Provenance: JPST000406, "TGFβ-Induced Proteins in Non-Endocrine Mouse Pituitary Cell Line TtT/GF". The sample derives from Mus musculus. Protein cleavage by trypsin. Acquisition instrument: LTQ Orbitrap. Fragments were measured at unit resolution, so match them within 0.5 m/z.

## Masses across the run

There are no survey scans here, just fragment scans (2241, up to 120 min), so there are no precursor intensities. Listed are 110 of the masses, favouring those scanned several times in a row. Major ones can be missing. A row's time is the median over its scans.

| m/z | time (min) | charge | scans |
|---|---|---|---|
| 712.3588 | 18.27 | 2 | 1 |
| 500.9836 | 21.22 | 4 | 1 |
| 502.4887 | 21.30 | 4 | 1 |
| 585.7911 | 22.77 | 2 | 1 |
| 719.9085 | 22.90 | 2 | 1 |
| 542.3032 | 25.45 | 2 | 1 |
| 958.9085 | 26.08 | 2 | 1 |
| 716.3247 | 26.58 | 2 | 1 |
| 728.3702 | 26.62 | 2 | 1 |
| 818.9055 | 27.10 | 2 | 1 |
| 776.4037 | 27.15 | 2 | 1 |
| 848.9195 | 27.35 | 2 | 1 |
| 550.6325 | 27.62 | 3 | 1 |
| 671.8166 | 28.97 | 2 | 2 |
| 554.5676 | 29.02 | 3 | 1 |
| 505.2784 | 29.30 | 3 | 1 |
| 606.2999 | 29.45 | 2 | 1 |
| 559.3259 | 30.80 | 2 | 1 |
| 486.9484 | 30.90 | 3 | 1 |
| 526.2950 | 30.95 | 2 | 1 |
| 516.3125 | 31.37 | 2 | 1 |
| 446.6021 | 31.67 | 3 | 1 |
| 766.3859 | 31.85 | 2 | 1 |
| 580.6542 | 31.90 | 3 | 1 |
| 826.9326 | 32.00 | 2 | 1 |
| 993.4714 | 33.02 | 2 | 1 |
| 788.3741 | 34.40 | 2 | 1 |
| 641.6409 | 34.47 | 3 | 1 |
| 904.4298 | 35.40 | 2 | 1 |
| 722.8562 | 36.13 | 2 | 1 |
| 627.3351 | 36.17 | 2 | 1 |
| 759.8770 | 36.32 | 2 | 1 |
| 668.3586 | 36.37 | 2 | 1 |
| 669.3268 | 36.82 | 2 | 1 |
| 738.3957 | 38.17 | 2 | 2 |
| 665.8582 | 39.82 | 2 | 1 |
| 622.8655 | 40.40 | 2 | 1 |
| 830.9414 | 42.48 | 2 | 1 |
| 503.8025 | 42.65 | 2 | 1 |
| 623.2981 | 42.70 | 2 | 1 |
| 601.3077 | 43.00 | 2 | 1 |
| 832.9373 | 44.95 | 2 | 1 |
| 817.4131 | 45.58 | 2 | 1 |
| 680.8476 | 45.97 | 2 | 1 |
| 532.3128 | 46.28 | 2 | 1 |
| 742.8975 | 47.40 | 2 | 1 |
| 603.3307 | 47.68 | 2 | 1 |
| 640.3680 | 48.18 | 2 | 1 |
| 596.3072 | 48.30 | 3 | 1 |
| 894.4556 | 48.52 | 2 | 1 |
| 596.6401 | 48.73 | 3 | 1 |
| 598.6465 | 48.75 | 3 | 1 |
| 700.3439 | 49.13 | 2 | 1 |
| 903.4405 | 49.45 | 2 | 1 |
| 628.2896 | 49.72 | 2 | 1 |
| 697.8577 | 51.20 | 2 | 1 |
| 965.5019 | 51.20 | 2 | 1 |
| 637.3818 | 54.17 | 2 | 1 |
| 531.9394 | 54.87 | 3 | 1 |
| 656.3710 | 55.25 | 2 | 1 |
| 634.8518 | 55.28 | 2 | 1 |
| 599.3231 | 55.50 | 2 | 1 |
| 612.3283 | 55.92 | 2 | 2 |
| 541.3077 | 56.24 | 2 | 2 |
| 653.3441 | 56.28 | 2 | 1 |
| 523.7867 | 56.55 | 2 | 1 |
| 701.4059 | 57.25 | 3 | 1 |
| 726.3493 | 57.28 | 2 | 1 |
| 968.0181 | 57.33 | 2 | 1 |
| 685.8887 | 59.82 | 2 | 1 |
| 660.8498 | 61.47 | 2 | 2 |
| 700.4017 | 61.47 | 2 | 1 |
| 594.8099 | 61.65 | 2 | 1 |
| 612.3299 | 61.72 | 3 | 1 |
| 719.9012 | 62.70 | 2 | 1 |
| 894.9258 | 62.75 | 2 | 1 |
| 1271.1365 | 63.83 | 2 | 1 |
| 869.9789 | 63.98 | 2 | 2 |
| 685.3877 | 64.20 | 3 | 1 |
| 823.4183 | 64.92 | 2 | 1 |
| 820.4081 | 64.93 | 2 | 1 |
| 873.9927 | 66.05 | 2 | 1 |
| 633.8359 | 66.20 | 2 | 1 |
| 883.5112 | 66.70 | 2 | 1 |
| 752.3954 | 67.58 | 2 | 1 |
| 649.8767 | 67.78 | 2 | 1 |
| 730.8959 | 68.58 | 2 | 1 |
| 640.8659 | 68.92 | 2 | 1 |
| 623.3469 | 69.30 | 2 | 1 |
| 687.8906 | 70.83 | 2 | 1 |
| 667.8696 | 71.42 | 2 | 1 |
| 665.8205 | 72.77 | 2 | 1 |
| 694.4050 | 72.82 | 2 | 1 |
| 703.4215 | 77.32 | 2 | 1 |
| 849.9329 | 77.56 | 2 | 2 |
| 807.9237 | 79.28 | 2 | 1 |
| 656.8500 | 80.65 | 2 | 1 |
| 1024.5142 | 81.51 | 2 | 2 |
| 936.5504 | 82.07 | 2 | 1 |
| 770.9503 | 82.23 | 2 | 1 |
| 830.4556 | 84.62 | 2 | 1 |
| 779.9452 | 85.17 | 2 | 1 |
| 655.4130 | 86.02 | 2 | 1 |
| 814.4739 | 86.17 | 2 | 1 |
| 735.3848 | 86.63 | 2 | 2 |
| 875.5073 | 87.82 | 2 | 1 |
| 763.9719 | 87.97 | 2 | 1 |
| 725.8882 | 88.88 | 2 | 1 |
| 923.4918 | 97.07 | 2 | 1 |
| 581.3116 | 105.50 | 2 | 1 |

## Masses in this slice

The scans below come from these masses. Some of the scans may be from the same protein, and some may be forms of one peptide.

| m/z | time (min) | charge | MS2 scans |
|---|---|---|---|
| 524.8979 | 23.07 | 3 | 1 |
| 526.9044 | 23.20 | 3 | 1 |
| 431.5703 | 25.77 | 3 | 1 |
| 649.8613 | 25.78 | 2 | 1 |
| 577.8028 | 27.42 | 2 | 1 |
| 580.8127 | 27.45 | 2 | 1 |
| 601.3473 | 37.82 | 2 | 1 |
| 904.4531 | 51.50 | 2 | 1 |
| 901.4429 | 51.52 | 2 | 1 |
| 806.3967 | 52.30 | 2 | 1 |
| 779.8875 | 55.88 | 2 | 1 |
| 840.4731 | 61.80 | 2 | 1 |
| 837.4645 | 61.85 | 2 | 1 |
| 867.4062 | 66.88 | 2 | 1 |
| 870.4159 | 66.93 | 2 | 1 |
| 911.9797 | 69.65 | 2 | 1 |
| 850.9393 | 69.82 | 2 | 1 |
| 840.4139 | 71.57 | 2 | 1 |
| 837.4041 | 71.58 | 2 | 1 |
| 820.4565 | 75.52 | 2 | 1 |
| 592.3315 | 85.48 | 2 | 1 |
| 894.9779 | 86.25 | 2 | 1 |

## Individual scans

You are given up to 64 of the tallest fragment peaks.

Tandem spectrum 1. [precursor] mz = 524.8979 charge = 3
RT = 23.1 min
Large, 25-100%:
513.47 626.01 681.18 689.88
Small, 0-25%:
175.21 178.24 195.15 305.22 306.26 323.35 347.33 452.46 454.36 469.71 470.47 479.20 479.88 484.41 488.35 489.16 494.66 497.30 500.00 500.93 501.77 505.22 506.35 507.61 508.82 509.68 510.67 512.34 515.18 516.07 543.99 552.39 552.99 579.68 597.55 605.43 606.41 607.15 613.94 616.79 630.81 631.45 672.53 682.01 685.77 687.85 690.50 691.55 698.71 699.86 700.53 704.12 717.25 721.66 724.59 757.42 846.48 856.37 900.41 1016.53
Best hit: GHQFSC(cam)VC(cam)LHGDR
Confidence: 0.99
Protein: ATP-dependent RNA helicase DDX1 (Ddx1, Q91VR5)
Labelled peaks:
175.21: y1
195.15: b2
305.22: b3-H2O
323.35: b3
347.33: y3
470.47: b4
484.41: y4
508.82: y8++
552.39: y9++
597.55: y5
613.94: b10++
626.01: y10++
681.18: y11-H2O++
689.88: y11++
757.42: y6
1016.53: y8

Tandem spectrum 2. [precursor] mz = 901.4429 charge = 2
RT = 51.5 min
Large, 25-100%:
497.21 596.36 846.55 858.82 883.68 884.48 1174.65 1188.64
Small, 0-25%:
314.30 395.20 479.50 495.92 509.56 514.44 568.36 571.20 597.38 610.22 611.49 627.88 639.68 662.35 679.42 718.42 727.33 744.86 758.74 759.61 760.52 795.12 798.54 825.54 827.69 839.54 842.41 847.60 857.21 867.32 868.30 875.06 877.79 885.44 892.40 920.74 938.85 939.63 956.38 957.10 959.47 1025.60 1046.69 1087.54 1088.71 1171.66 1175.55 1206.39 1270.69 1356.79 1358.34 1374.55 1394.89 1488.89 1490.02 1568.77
Best hit: EALNSLSQLSYSTSSSK
Confidence: 0.99
Protein: Ankycorbin (Rai14, Q9EP71)
Labelled peaks:
314.30: b3
497.21: b5-H2O
509.56: y5
596.36: y6
597.38: y6 isotope
610.22: b6-H2O
611.49: b6-NH3
744.86: y14++
759.61: y7
760.52: y7 isotope
825.54: b8-H2O
846.55: y8
847.60: y8 isotope
956.38: b9
959.47: y9
1025.60: b10-H2O
1087.54: y10
1088.71: y10 isotope
1174.65: y11
1175.55: y11 isotope
1188.64: b11-H2O
1270.69: y12-NH3
1356.79: y13-H2O
1394.89: b13
1488.89: y14
1490.02: y14 isotope
1568.77: b15

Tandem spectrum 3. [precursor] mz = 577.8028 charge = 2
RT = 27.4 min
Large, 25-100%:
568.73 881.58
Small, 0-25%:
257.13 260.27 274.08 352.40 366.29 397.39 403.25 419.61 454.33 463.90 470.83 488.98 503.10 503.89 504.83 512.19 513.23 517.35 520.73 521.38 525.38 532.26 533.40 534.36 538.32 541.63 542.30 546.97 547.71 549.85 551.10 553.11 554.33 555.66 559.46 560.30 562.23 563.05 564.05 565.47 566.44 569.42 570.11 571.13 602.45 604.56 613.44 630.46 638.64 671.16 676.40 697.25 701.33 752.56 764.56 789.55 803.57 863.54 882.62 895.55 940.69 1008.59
Best hit: LC(cam)ENIAGHLK
Confidence: 0.99
Protein: Catalase (Cat, P24270)
Labelled peaks:
260.27: y2
397.39: y3
403.25: b3
454.33: y4
517.35: b4
521.38: y9++
525.38: y5
568.73: precursor-H2O++
613.44: b5-NH3
630.46: b5
701.33: b6
752.56: y7
863.54: y8-H2O
881.58: y8
882.62: y8 isotope
895.55: b8
1008.59: b9

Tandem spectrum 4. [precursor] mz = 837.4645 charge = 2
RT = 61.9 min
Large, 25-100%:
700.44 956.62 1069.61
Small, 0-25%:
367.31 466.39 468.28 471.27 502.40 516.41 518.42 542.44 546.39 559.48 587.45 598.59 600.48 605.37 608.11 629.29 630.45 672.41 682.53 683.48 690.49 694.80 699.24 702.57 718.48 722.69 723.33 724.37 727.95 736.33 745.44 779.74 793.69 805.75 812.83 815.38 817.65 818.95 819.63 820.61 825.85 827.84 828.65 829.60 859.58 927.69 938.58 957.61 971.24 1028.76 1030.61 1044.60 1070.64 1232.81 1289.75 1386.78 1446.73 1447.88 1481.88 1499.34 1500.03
Best hit: IATVGYLPTQQDVLR
Confidence: 0.99
Protein: Guanine nucleotide-binding protein subunit alpha-11 (Gna11, P21278)
Labelled peaks:
367.31: b4-H2O
502.40: y4
587.45: b6-H2O
605.37: b6
630.45: y5
690.49: a7
700.44: b7-H2O
718.48: b7
745.44: y13++
815.38: b8
828.65: precursor-H2O++
859.58: y7
938.58: y8-H2O
956.62: y8
957.61: y8 isotope
1044.60: b10
1069.61: y9
1070.64: y9 isotope
1232.81: y10
1289.75: y11
1386.78: b13

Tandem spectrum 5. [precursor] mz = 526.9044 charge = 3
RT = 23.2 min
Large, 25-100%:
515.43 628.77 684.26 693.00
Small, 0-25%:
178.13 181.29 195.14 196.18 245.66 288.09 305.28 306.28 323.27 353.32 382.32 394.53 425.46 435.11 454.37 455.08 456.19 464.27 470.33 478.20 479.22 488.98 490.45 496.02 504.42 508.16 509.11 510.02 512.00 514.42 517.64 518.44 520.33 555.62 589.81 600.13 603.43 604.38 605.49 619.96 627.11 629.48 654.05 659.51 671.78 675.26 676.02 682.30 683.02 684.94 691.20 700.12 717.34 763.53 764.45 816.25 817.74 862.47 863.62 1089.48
Compared with scan 1, this peptide measures about 6.02 Da heavier. The peaks in common include that scan's b2 and b3. Moved by the same mass: scan 1's y1 to 181.29, y3 to 353.32, y4 to 490.45, y5 to 603.43, y6 to 763.53.
Best hit: GHQFSC(cam)VC(cam)LHGDR(+6)
Confidence: 0.99
Protein: ATP-dependent RNA helicase DDX1 (Ddx1, Q91VR5)
Labelled peaks:
181.29: y1
195.14: b2
305.28: b3-H2O
323.27: b3
353.32: y3
382.32: y6++
490.45: y4
512.00: y8++
555.62: y9++
603.43: y5
604.38: y5 isotope
628.77: y10++
693.00: y11++
700.12: b12++
717.34: b6
763.53: y6
764.45: y6 isotope

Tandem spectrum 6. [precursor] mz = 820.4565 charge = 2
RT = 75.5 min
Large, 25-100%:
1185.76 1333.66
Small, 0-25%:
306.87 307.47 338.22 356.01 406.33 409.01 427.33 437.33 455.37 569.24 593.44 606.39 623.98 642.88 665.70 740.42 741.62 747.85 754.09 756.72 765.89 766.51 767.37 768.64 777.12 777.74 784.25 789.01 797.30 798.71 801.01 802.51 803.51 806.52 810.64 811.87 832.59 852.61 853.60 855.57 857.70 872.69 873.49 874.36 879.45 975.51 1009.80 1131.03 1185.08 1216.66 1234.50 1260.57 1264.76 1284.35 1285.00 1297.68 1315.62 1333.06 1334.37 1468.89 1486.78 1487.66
Best hit: ELLVPLTSSMYVPGK(+6)
Confidence: 0.99
Protein: Prefoldin subunit 5 (Pfdn5, Q9WU28)
Labelled peaks:
307.47: y3
338.22: b3-H2O
406.33: y4
427.33: a4
437.33: b4-H2O
455.37: b4
593.44: y11++
642.88: y12++
766.51: b7
853.60: b8
874.36: y8
975.51: y9
1185.76: y11
1234.50: b11
1315.62: b12-H2O
1333.66: b12
1487.66: b14

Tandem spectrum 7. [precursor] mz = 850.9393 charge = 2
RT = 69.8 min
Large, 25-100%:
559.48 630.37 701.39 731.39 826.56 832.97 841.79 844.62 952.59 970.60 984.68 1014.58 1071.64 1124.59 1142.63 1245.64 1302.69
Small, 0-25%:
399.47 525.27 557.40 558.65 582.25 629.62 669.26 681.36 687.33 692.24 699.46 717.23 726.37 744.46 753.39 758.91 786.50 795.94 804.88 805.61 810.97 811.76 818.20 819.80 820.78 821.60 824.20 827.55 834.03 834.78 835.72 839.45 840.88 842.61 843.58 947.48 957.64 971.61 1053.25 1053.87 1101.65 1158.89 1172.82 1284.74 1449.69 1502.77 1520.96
Best hit: ALDVGSGSGILTAC(cam)FAR(+6)
Confidence: 0.99
Protein: Protein-L-isoaspartate(D-aspartate) O-methyltransferase (Pcmt1, P23506)
Labelled peaks:
399.47: y3 or b4
525.27: b6-H2O
559.48: y4
582.25: b7-H2O
630.37: y5
687.33: b8
701.39: y14++
726.37: b9-H2O
731.39: y6
744.46: b9
758.91: y15++
826.56: y7-H2O
827.55: y7-H2O isotope
839.45: b10-H2O
841.79: precursor-H2O++
844.62: y7
952.59: b11-H2O
957.64: y8
970.60: b11
971.61: b11 isotope
1014.58: y9
1071.64: b12
1101.65: y10
1124.59: b13-H2O
1142.63: b13
1245.64: y12
1284.74: y13-H2O or b14-H2O
1302.69: y13
1449.69: b15
1502.77: b16-H2O

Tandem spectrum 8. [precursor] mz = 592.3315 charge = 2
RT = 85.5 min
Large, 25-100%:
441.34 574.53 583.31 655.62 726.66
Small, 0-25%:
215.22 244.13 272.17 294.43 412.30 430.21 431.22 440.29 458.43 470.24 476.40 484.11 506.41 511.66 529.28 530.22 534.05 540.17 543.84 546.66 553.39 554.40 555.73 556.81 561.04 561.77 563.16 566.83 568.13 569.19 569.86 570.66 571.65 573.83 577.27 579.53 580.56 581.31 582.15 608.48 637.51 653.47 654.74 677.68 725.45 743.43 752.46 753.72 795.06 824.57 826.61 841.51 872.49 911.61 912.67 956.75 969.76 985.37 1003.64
Best hit: VDGWATLFLR(+6)
Confidence: 0.99
Protein: Integrin alpha-3 (Itga3, Q62470)
Labelled peaks:
215.22: b2
244.13: a3
272.17: b3
294.43: y2
430.21: a4
440.29: b4-H2O
441.34: y3
458.43: b4
529.28: b5
530.22: b5 isotope
554.40: y4
583.31: precursor-H2O++
637.51: y5-H2O
655.62: y5
725.45: b7-H2O
726.66: y6
743.43: b7
872.49: b8-H2O
912.67: y7
969.76: y8
1003.64: b9

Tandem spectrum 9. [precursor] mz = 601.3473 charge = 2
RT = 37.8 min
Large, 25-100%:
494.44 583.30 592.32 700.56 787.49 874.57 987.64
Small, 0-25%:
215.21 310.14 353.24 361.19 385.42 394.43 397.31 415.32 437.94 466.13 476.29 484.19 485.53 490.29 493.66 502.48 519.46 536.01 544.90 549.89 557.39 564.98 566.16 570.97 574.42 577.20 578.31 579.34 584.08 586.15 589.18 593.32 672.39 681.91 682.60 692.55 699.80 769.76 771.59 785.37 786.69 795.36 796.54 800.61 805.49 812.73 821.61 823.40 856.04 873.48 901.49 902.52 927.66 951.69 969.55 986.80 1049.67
Best hit: LTISSPLEAHK(+6)
Confidence: 0.99
Protein: Splicing factor 3B subunit 3 (Sf3b3, Q921M3)
Labelled peaks:
215.21: b2
397.31: b4-H2O
415.32: b4
485.53: y9-H2O++
490.29: y4
494.44: y9++
502.48: b5
544.90: y10++
592.32: precursor-H2O++
700.56: y6
787.49: y7
874.57: y8
969.55: y9-H2O
987.64: y9
1049.67: b10

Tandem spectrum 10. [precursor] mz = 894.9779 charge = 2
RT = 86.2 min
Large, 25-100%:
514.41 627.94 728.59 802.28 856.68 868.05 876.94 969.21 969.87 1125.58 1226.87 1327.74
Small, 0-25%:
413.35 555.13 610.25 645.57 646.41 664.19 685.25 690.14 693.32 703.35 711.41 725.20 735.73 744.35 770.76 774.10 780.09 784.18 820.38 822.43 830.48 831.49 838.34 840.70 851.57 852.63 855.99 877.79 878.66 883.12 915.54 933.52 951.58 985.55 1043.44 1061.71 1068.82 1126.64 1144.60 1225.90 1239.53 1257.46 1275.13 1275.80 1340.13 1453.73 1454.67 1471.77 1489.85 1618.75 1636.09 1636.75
Best hit: ETAC(cam)TTGVLQTLTLFK(+6)
Confidence: 0.99
Protein: Aspartyl aminopeptidase (Dnpep, Q9Z2W0)
Labelled peaks:
413.35: y3
514.41: y4
646.41: b6-H2O
664.19: b6
693.32: a7
703.35: b7-H2O
728.59: y6
735.73: y13-H2O++
780.09: y14++
802.28: b8-H2O
820.38: b8
830.48: y15++
856.68: y7
915.54: b9-H2O
933.52: b9
951.58: y8-H2O
969.87: y8
1043.44: b10-H2O
1061.71: b10
1068.82: y9
1125.58: y10
1126.64: y10 isotope
1144.60: b11-H2O
1226.87: y11
1275.80: b12
1327.74: y12
1471.77: b14-H2O
1489.85: b14
1618.75: b15-H2O
1636.75: b15

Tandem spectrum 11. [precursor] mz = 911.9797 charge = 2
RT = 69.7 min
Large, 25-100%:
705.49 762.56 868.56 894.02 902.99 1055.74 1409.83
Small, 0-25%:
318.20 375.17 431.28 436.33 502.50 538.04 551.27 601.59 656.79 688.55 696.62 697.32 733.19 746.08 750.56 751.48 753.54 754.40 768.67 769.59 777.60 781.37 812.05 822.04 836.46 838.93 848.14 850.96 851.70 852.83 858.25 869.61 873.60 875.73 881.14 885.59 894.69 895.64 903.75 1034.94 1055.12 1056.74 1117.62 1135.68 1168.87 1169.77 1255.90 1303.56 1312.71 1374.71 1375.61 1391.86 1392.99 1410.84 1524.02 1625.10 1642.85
Best hit: EAVNPGSLFGYSVALHR(+6)
Confidence: 0.99
Protein: Integrin alpha-3 (Itga3, Q62470)
Labelled peaks:
318.20: y2
431.28: y3
502.50: y4
551.27: b6-NH3
601.59: y5
688.55: y6
696.62: y13-H2O++
705.49: y13++
750.56: b8-H2O
751.48: b8-NH3
762.56: y14++
768.67: b8
812.05: y15++
851.70: y7
902.99: precursor-H2O++
1055.74: y9
1056.74: y9 isotope
1117.62: b11-H2O
1135.68: b11
1168.87: y10
1169.77: y10 isotope
1255.90: y11
1374.71: b14-H2O
1391.86: y13-H2O
1409.83: y13
1410.84: y13 isotope
1524.02: y14
1625.10: b16-H2O
1642.85: b16

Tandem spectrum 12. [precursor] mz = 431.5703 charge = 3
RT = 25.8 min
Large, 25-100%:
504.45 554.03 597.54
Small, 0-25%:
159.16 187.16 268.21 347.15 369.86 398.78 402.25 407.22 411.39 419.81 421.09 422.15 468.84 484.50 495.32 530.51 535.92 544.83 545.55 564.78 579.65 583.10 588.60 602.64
Best hit: VSVADHSLHLSK
Confidence: 0.99
Protein: Peroxiredoxin-4 (Prdx4, O08807)
Labelled peaks:
159.16: a2
187.16: b2
369.86: y10+++
411.39: y7++
468.84: y8++
495.32: y9-H2O++
504.45: y9++
544.83: y10-H2O++
554.03: y10++
588.60: y11-H2O++
597.54: y5 or y11++

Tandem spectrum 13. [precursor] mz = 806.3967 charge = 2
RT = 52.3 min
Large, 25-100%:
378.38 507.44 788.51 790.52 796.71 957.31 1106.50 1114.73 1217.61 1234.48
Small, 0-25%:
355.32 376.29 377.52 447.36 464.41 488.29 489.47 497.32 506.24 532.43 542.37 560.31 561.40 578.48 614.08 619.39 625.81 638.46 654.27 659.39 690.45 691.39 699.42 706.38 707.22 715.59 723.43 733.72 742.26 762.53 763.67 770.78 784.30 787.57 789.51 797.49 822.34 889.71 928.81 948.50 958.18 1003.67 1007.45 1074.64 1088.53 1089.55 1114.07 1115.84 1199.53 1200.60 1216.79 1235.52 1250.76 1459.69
Best hit: DVFSC(cam)NVGNLQPGAK(+6)
Confidence: 0.99
Protein: von Willebrand factor A domain-containing protein 5A (Vwa5a, Q99KC8)
Labelled peaks:
378.38: y4
488.29: y5-H2O
506.24: y5
619.39: y6
625.81: y12++
690.45: y13-H2O++
699.42: y13++
706.38: b6-NH3
723.43: b6
790.52: y8
822.34: b7
889.71: y9
1003.67: y10
1088.53: b10-H2O
1089.55: b10-NH3
1106.50: b10
1217.61: b11-NH3
1234.48: b11
1235.52: b11 isotope
1250.76: y12
1459.69: b14

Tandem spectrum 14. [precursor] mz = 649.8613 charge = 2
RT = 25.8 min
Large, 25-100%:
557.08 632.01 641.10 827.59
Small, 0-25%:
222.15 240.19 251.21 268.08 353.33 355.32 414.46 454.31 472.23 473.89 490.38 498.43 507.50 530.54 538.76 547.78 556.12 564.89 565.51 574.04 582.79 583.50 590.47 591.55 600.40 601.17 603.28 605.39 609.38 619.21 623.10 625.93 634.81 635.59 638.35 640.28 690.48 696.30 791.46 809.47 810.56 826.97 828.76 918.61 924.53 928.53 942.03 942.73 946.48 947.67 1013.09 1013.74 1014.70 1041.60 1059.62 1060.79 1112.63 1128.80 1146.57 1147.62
Best hit: VSVADHSLHLSK(+6)
Confidence: 0.99
Protein: Peroxiredoxin-4 (Prdx4, O08807)
Labelled peaks:
222.15: y2-H2O
240.19: y2
353.33: y3
454.31: b5-H2O
472.23: b5
473.89: b9++
490.38: y4
507.50: y9++
530.54: b10++
557.08: y10++
574.04: b11++
600.40: y11++
609.38: b6
641.10: precursor-H2O++
690.48: y6
696.30: b7
791.46: b8-H2O
809.47: b8
827.59: y7
828.76: y7 isotope
924.53: y8-H2O
928.53: b9-H2O
942.73: y8
946.48: b9
947.67: b9 isotope
1013.74: y9
1014.70: y9 isotope
1041.60: b10-H2O
1059.62: b10
1060.79: b10 isotope
1112.63: y10
1146.57: b11
1147.62: b11 isotope

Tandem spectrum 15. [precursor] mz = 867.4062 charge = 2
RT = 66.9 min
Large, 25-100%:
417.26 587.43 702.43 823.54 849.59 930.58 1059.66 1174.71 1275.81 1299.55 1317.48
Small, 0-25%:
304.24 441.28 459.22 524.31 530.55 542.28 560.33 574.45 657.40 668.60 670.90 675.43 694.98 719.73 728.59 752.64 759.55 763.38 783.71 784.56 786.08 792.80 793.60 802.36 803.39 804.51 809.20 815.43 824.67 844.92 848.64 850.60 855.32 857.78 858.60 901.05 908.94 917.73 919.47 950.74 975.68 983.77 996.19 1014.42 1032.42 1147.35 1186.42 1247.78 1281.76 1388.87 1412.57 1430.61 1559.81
Best hit: ESEITDEDIDGILER
Confidence: 0.99
Protein: SWI/SNF-related matrix-associated actin-dependent regulator of chromatin subfamily A member 5 (Smarca5, Q91ZW3)
Labelled peaks:
304.24: y2
417.26: y3
441.28: b4-H2O
459.22: b4
530.55: y4 or y9++
542.28: b5-H2O
560.33: b5
587.43: y5
657.40: b6-H2O
675.43: b6
694.98: y12++
702.43: y6
759.55: y13++
804.51: b7
815.43: y7
919.47: b8
930.58: y8
1014.42: b9-H2O
1032.42: b9
1059.66: y9
1147.35: b10
1174.71: y10
1186.42: b11-H2O
1275.81: y11
1299.55: b12-H2O
1317.48: b12
1388.87: y12
1412.57: b13-H2O
1430.61: b13
1559.81: b14

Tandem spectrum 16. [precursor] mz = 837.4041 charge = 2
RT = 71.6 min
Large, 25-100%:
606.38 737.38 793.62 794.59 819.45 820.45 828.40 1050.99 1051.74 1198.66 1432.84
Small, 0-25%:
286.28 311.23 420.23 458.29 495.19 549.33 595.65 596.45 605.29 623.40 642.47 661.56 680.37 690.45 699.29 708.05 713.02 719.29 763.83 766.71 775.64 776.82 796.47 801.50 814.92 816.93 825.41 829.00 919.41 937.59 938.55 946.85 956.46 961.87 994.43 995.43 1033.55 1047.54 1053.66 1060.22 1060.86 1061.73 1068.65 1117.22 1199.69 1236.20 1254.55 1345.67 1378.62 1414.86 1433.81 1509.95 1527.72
Best hit: LQSFFGGTVMGEAAMK
Confidence: 0.99
Protein: Integrin alpha-3 (Itga3, Q62470)
Labelled peaks:
311.23: b3-H2O
420.23: y4
458.29: b4-H2O
549.33: y5
605.29: b5-H2O
606.38: y6
623.40: b5
680.37: b6
737.38: y7 or b7
819.45: y8-NH3
820.45: y8-NH3 isotope
828.40: precursor-H2O++
919.41: b9-H2O or y9-H2O
937.59: b9 or y9
994.43: y10
995.43: y10 isotope
1033.55: y11-H2O
1051.74: y11
1068.65: b10
1198.66: y12
1199.69: y12 isotope
1254.55: b12
1345.67: y13
1378.62: b14-H2O
1432.84: y14
1433.81: y14 isotope
1527.72: b15

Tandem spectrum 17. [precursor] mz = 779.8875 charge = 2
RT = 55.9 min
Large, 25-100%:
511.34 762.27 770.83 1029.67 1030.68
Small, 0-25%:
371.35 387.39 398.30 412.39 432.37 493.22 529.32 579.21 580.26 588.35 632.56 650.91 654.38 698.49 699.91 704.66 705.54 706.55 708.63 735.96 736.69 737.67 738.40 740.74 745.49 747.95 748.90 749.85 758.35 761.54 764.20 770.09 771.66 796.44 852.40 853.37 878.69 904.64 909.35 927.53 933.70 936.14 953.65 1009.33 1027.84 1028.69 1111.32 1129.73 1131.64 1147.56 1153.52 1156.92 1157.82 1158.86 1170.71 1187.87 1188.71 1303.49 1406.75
Best hit: AALDGTPGMIGYGMAK(+6)
Confidence: 0.99
Protein: Dihydropteridine reductase (Qdpr, Q8BVI4)
Labelled peaks:
371.35: b4
412.39: y4
511.34: b6-H2O
529.32: b6
632.56: y6
699.91: y14-H2O++
745.49: y7
770.83: precursor-H2O++
796.44: b9-H2O
927.53: b10
933.70: y9
1030.68: y10
1129.73: b12-H2O
1131.64: y11
1147.56: b12
1170.71: y12-H2O
1188.71: y12
1406.75: b15

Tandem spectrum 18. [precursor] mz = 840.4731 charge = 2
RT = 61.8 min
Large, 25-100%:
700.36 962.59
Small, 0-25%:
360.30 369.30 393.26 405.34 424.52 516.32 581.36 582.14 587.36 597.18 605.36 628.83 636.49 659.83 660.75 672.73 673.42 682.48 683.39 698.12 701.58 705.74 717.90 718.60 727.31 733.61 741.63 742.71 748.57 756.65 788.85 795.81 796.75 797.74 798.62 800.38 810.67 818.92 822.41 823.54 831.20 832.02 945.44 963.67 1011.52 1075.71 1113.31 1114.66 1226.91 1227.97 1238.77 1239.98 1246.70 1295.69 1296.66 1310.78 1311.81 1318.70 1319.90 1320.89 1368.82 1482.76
Against scan 4, this peptide measures about 6.02 Da heavier. The peaks in common include scan 4's b6 and b7. Shifted by that mass: scan 4's y5 to 636.49, y8 to 962.59, y9 to 1075.71, y10 to 1238.77, y11 to 1295.69.
Best hit: IATVGYLPTQQDVLR(+6)
Confidence: 0.99
Protein: Guanine nucleotide-binding protein subunit alpha-11 (Gna11, P21278)
Labelled peaks:
393.26: y3
587.36: b6-H2O
605.36: b6
636.49: y5
698.12: y12++
700.36: b7-H2O
718.60: b7
748.57: y13++
831.20: precursor-H2O++
962.59: y8
963.67: y8 isotope
1075.71: y9
1238.77: y10
1295.69: y11
1296.66: y11 isotope
1368.82: b13-H2O
1482.76: b14-NH3

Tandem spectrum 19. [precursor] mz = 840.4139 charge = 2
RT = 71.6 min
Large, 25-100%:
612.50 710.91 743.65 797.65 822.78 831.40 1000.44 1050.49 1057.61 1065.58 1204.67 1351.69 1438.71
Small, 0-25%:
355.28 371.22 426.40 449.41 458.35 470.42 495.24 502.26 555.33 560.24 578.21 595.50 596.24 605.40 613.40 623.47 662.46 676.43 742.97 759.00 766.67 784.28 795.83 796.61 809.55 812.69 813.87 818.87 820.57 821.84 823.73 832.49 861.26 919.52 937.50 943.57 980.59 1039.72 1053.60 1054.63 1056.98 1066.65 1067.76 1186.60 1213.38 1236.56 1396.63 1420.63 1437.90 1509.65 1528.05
Against scan 16, this peptide measures about 6.02 Da heavier. Shared peaks include that scan's b5. Moved by the same mass: that scan's y4 to 426.40, y5 to 555.33, y6 to 612.50, y10 to 1000.44, y11 to 1057.61.
Best hit: LQSFFGGTVMGEAAMK(+6)
Confidence: 0.99
Protein: Integrin alpha-3 (Itga3, Q62470)
Labelled peaks:
355.28: y3
426.40: y4
458.35: b4-H2O
555.33: y5
605.40: b5-H2O
612.50: y6
613.40: y6 isotope
623.47: b5
662.46: b6-H2O
676.43: y13++
820.57: b8-H2O
831.40: precursor-H2O++
919.52: b9-H2O
937.50: b9
943.57: y9
1000.44: y10
1057.61: y11
1204.67: y12
1236.56: b12-H2O
1351.69: y13
1396.63: b14
1438.71: y14

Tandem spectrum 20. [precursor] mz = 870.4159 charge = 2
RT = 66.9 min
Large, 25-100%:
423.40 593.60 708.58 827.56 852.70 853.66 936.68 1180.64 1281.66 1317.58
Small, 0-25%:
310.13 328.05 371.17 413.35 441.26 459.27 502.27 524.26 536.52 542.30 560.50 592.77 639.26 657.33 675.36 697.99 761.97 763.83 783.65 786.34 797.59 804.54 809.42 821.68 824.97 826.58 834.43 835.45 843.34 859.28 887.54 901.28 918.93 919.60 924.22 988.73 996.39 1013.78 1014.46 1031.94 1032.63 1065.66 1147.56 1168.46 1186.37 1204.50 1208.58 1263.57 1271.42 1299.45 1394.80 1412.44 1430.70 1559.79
Against scan 15, the neutral mass is about 6.02 Da heavier. The peaks in common include scan 15's b4, b5, b6, b9, b10, b12, b13 and b14. Shifted by that mass: that scan's y2 to 310.13, y3 to 423.40, y5 to 593.60, y6 to 708.58, y7 to 821.68.
Best hit: ESEITDEDIDGILER(+6)
Confidence: 0.99
Protein: SWI/SNF-related matrix-associated actin-dependent regulator of chromatin subfamily A member 5 (Smarca5, Q91ZW3)
Labelled peaks:
310.13: y2
423.40: y3
441.26: b4-H2O
459.27: b4
536.52: y4
542.30: b5-H2O
560.50: b5
593.60: y5
657.33: b6-H2O
675.36: b6
697.99: y12++
708.58: y6
786.34: b7-H2O
821.68: y7
936.68: y8
1014.46: b9-H2O
1032.63: b9
1065.66: y9
1147.56: b10
1180.64: y10
1204.50: b11
1281.66: y11
1299.45: b12-H2O
1317.58: b12
1394.80: y12
1430.70: b13
1559.79: b14

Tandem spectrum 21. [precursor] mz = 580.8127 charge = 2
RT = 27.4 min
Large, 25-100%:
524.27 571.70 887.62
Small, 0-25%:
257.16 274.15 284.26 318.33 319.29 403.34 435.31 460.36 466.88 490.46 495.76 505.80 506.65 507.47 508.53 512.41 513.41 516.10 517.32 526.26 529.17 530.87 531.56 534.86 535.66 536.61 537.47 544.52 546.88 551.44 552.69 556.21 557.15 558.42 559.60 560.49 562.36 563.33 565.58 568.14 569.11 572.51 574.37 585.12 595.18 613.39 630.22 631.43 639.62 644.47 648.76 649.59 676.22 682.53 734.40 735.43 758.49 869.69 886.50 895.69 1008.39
Compared with scan 3, this peptide measures about 6.02 Da heavier. Shared peaks include scan 3's b5 and b9. Moved by the same mass, divided by the ion's charge: scan 3's y4 to 460.36, y5 to 531.56, y8 to 887.62, y9++ to 524.27.
Best hit: LC(cam)ENIAGHLK(+6)
Confidence: 0.99
Protein: Catalase (Cat, P24270)
Labelled peaks:
274.15: b2
460.36: y4
524.27: y9++
531.56: y5
571.70: precursor-H2O++
613.39: b5-NH3
630.22: b5
644.47: y6
758.49: y7 or b7
887.62: y8
1008.39: b9

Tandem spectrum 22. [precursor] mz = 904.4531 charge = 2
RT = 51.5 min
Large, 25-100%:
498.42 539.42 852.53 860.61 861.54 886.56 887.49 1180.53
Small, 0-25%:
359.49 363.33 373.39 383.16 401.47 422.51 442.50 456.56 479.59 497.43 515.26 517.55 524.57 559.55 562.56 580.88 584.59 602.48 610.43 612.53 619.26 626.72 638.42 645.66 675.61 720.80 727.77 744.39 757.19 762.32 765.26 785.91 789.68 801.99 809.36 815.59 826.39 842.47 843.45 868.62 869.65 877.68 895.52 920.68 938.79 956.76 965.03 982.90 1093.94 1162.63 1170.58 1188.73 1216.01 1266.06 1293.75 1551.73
Relative to scan 2, this peptide measures about 6.02 Da heavier. The peaks in common include scan 2's b9. Shifted by that mass: scan 2's y6 to 602.48, y7 to 765.26, y8 to 852.53, y11 to 1180.53.
Best hit: EALNSLSQLSYSTSSSK(+6)
Confidence: 0.99
Protein: Ankycorbin (Rai14, Q9EP71)
Labelled peaks:
497.43: b5-H2O or y5-H2O
498.42: b5-NH3 or y5-NH3
515.26: b5 or y5
602.48: y6
610.43: b6-H2O
765.26: y7
826.39: b8-NH3
852.53: y8
895.52: precursor-H2O++
956.76: b9
1162.63: y11-H2O
1180.53: y11
1188.73: b11-H2O
1293.75: y12 or b12
1551.73: b15-NH3

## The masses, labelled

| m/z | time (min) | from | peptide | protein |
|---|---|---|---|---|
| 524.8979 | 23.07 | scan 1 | GHQFSC(cam)VC(cam)LHGDR | Ddx1 |
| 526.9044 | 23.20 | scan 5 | GHQFSC(cam)VC(cam)LHGDR(+6) | Ddx1 |
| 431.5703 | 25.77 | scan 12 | VSVADHSLHLSK | Prdx4 |
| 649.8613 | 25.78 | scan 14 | VSVADHSLHLSK(+6) | Prdx4 |
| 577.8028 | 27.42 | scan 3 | LC(cam)ENIAGHLK | Cat |
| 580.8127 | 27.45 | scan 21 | LC(cam)ENIAGHLK(+6) | Cat |
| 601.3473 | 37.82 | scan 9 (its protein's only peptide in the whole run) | LTISSPLEAHK(+6) | Sf3b3 (rests on one peptide) |
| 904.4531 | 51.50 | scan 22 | EALNSLSQLSYSTSSSK(+6) | Rai14 |
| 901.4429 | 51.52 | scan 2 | EALNSLSQLSYSTSSSK | Rai14 |
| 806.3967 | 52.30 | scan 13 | DVFSC(cam)NVGNLQPGAK(+6) | Vwa5a |
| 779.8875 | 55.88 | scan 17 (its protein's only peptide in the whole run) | AALDGTPGMIGYGMAK(+6) | Qdpr (rests on one peptide) |
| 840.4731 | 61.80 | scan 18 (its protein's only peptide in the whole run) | IATVGYLPTQQDVLR(+6) | Gna11 (rests on one peptide) |
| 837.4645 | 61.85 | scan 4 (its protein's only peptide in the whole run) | IATVGYLPTQQDVLR | Gna11 (rests on one peptide) |
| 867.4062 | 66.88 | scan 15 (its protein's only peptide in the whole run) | ESEITDEDIDGILER | Smarca5 (rests on one peptide) |
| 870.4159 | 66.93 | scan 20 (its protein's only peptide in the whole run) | ESEITDEDIDGILER(+6) | Smarca5 (rests on one peptide) |
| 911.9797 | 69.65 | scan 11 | EAVNPGSLFGYSVALHR(+6) | Itga3 |
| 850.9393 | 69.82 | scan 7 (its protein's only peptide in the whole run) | ALDVGSGSGILTAC(cam)FAR(+6) | Pcmt1 (rests on one peptide) |
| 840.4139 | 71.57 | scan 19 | LQSFFGGTVMGEAAMK(+6) | Itga3 |
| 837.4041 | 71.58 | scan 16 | LQSFFGGTVMGEAAMK | Itga3 |
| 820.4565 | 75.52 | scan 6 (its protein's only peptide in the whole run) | ELLVPLTSSMYVPGK(+6) | Pfdn5 (rests on one peptide) |
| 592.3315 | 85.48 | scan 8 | VDGWATLFLR(+6) | Itga3 |
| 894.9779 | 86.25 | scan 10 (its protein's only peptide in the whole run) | ETAC(cam)TTGVLQTLTLFK(+6) | Dnpep (rests on one peptide) |

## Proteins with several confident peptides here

- Scans 8, 11, 16 and 19: 3 peptides of Integrin alpha-3 (Itga3, Q62470). These scans cover residues 44-60, 773-788 and 952-961 of its 1053 residues.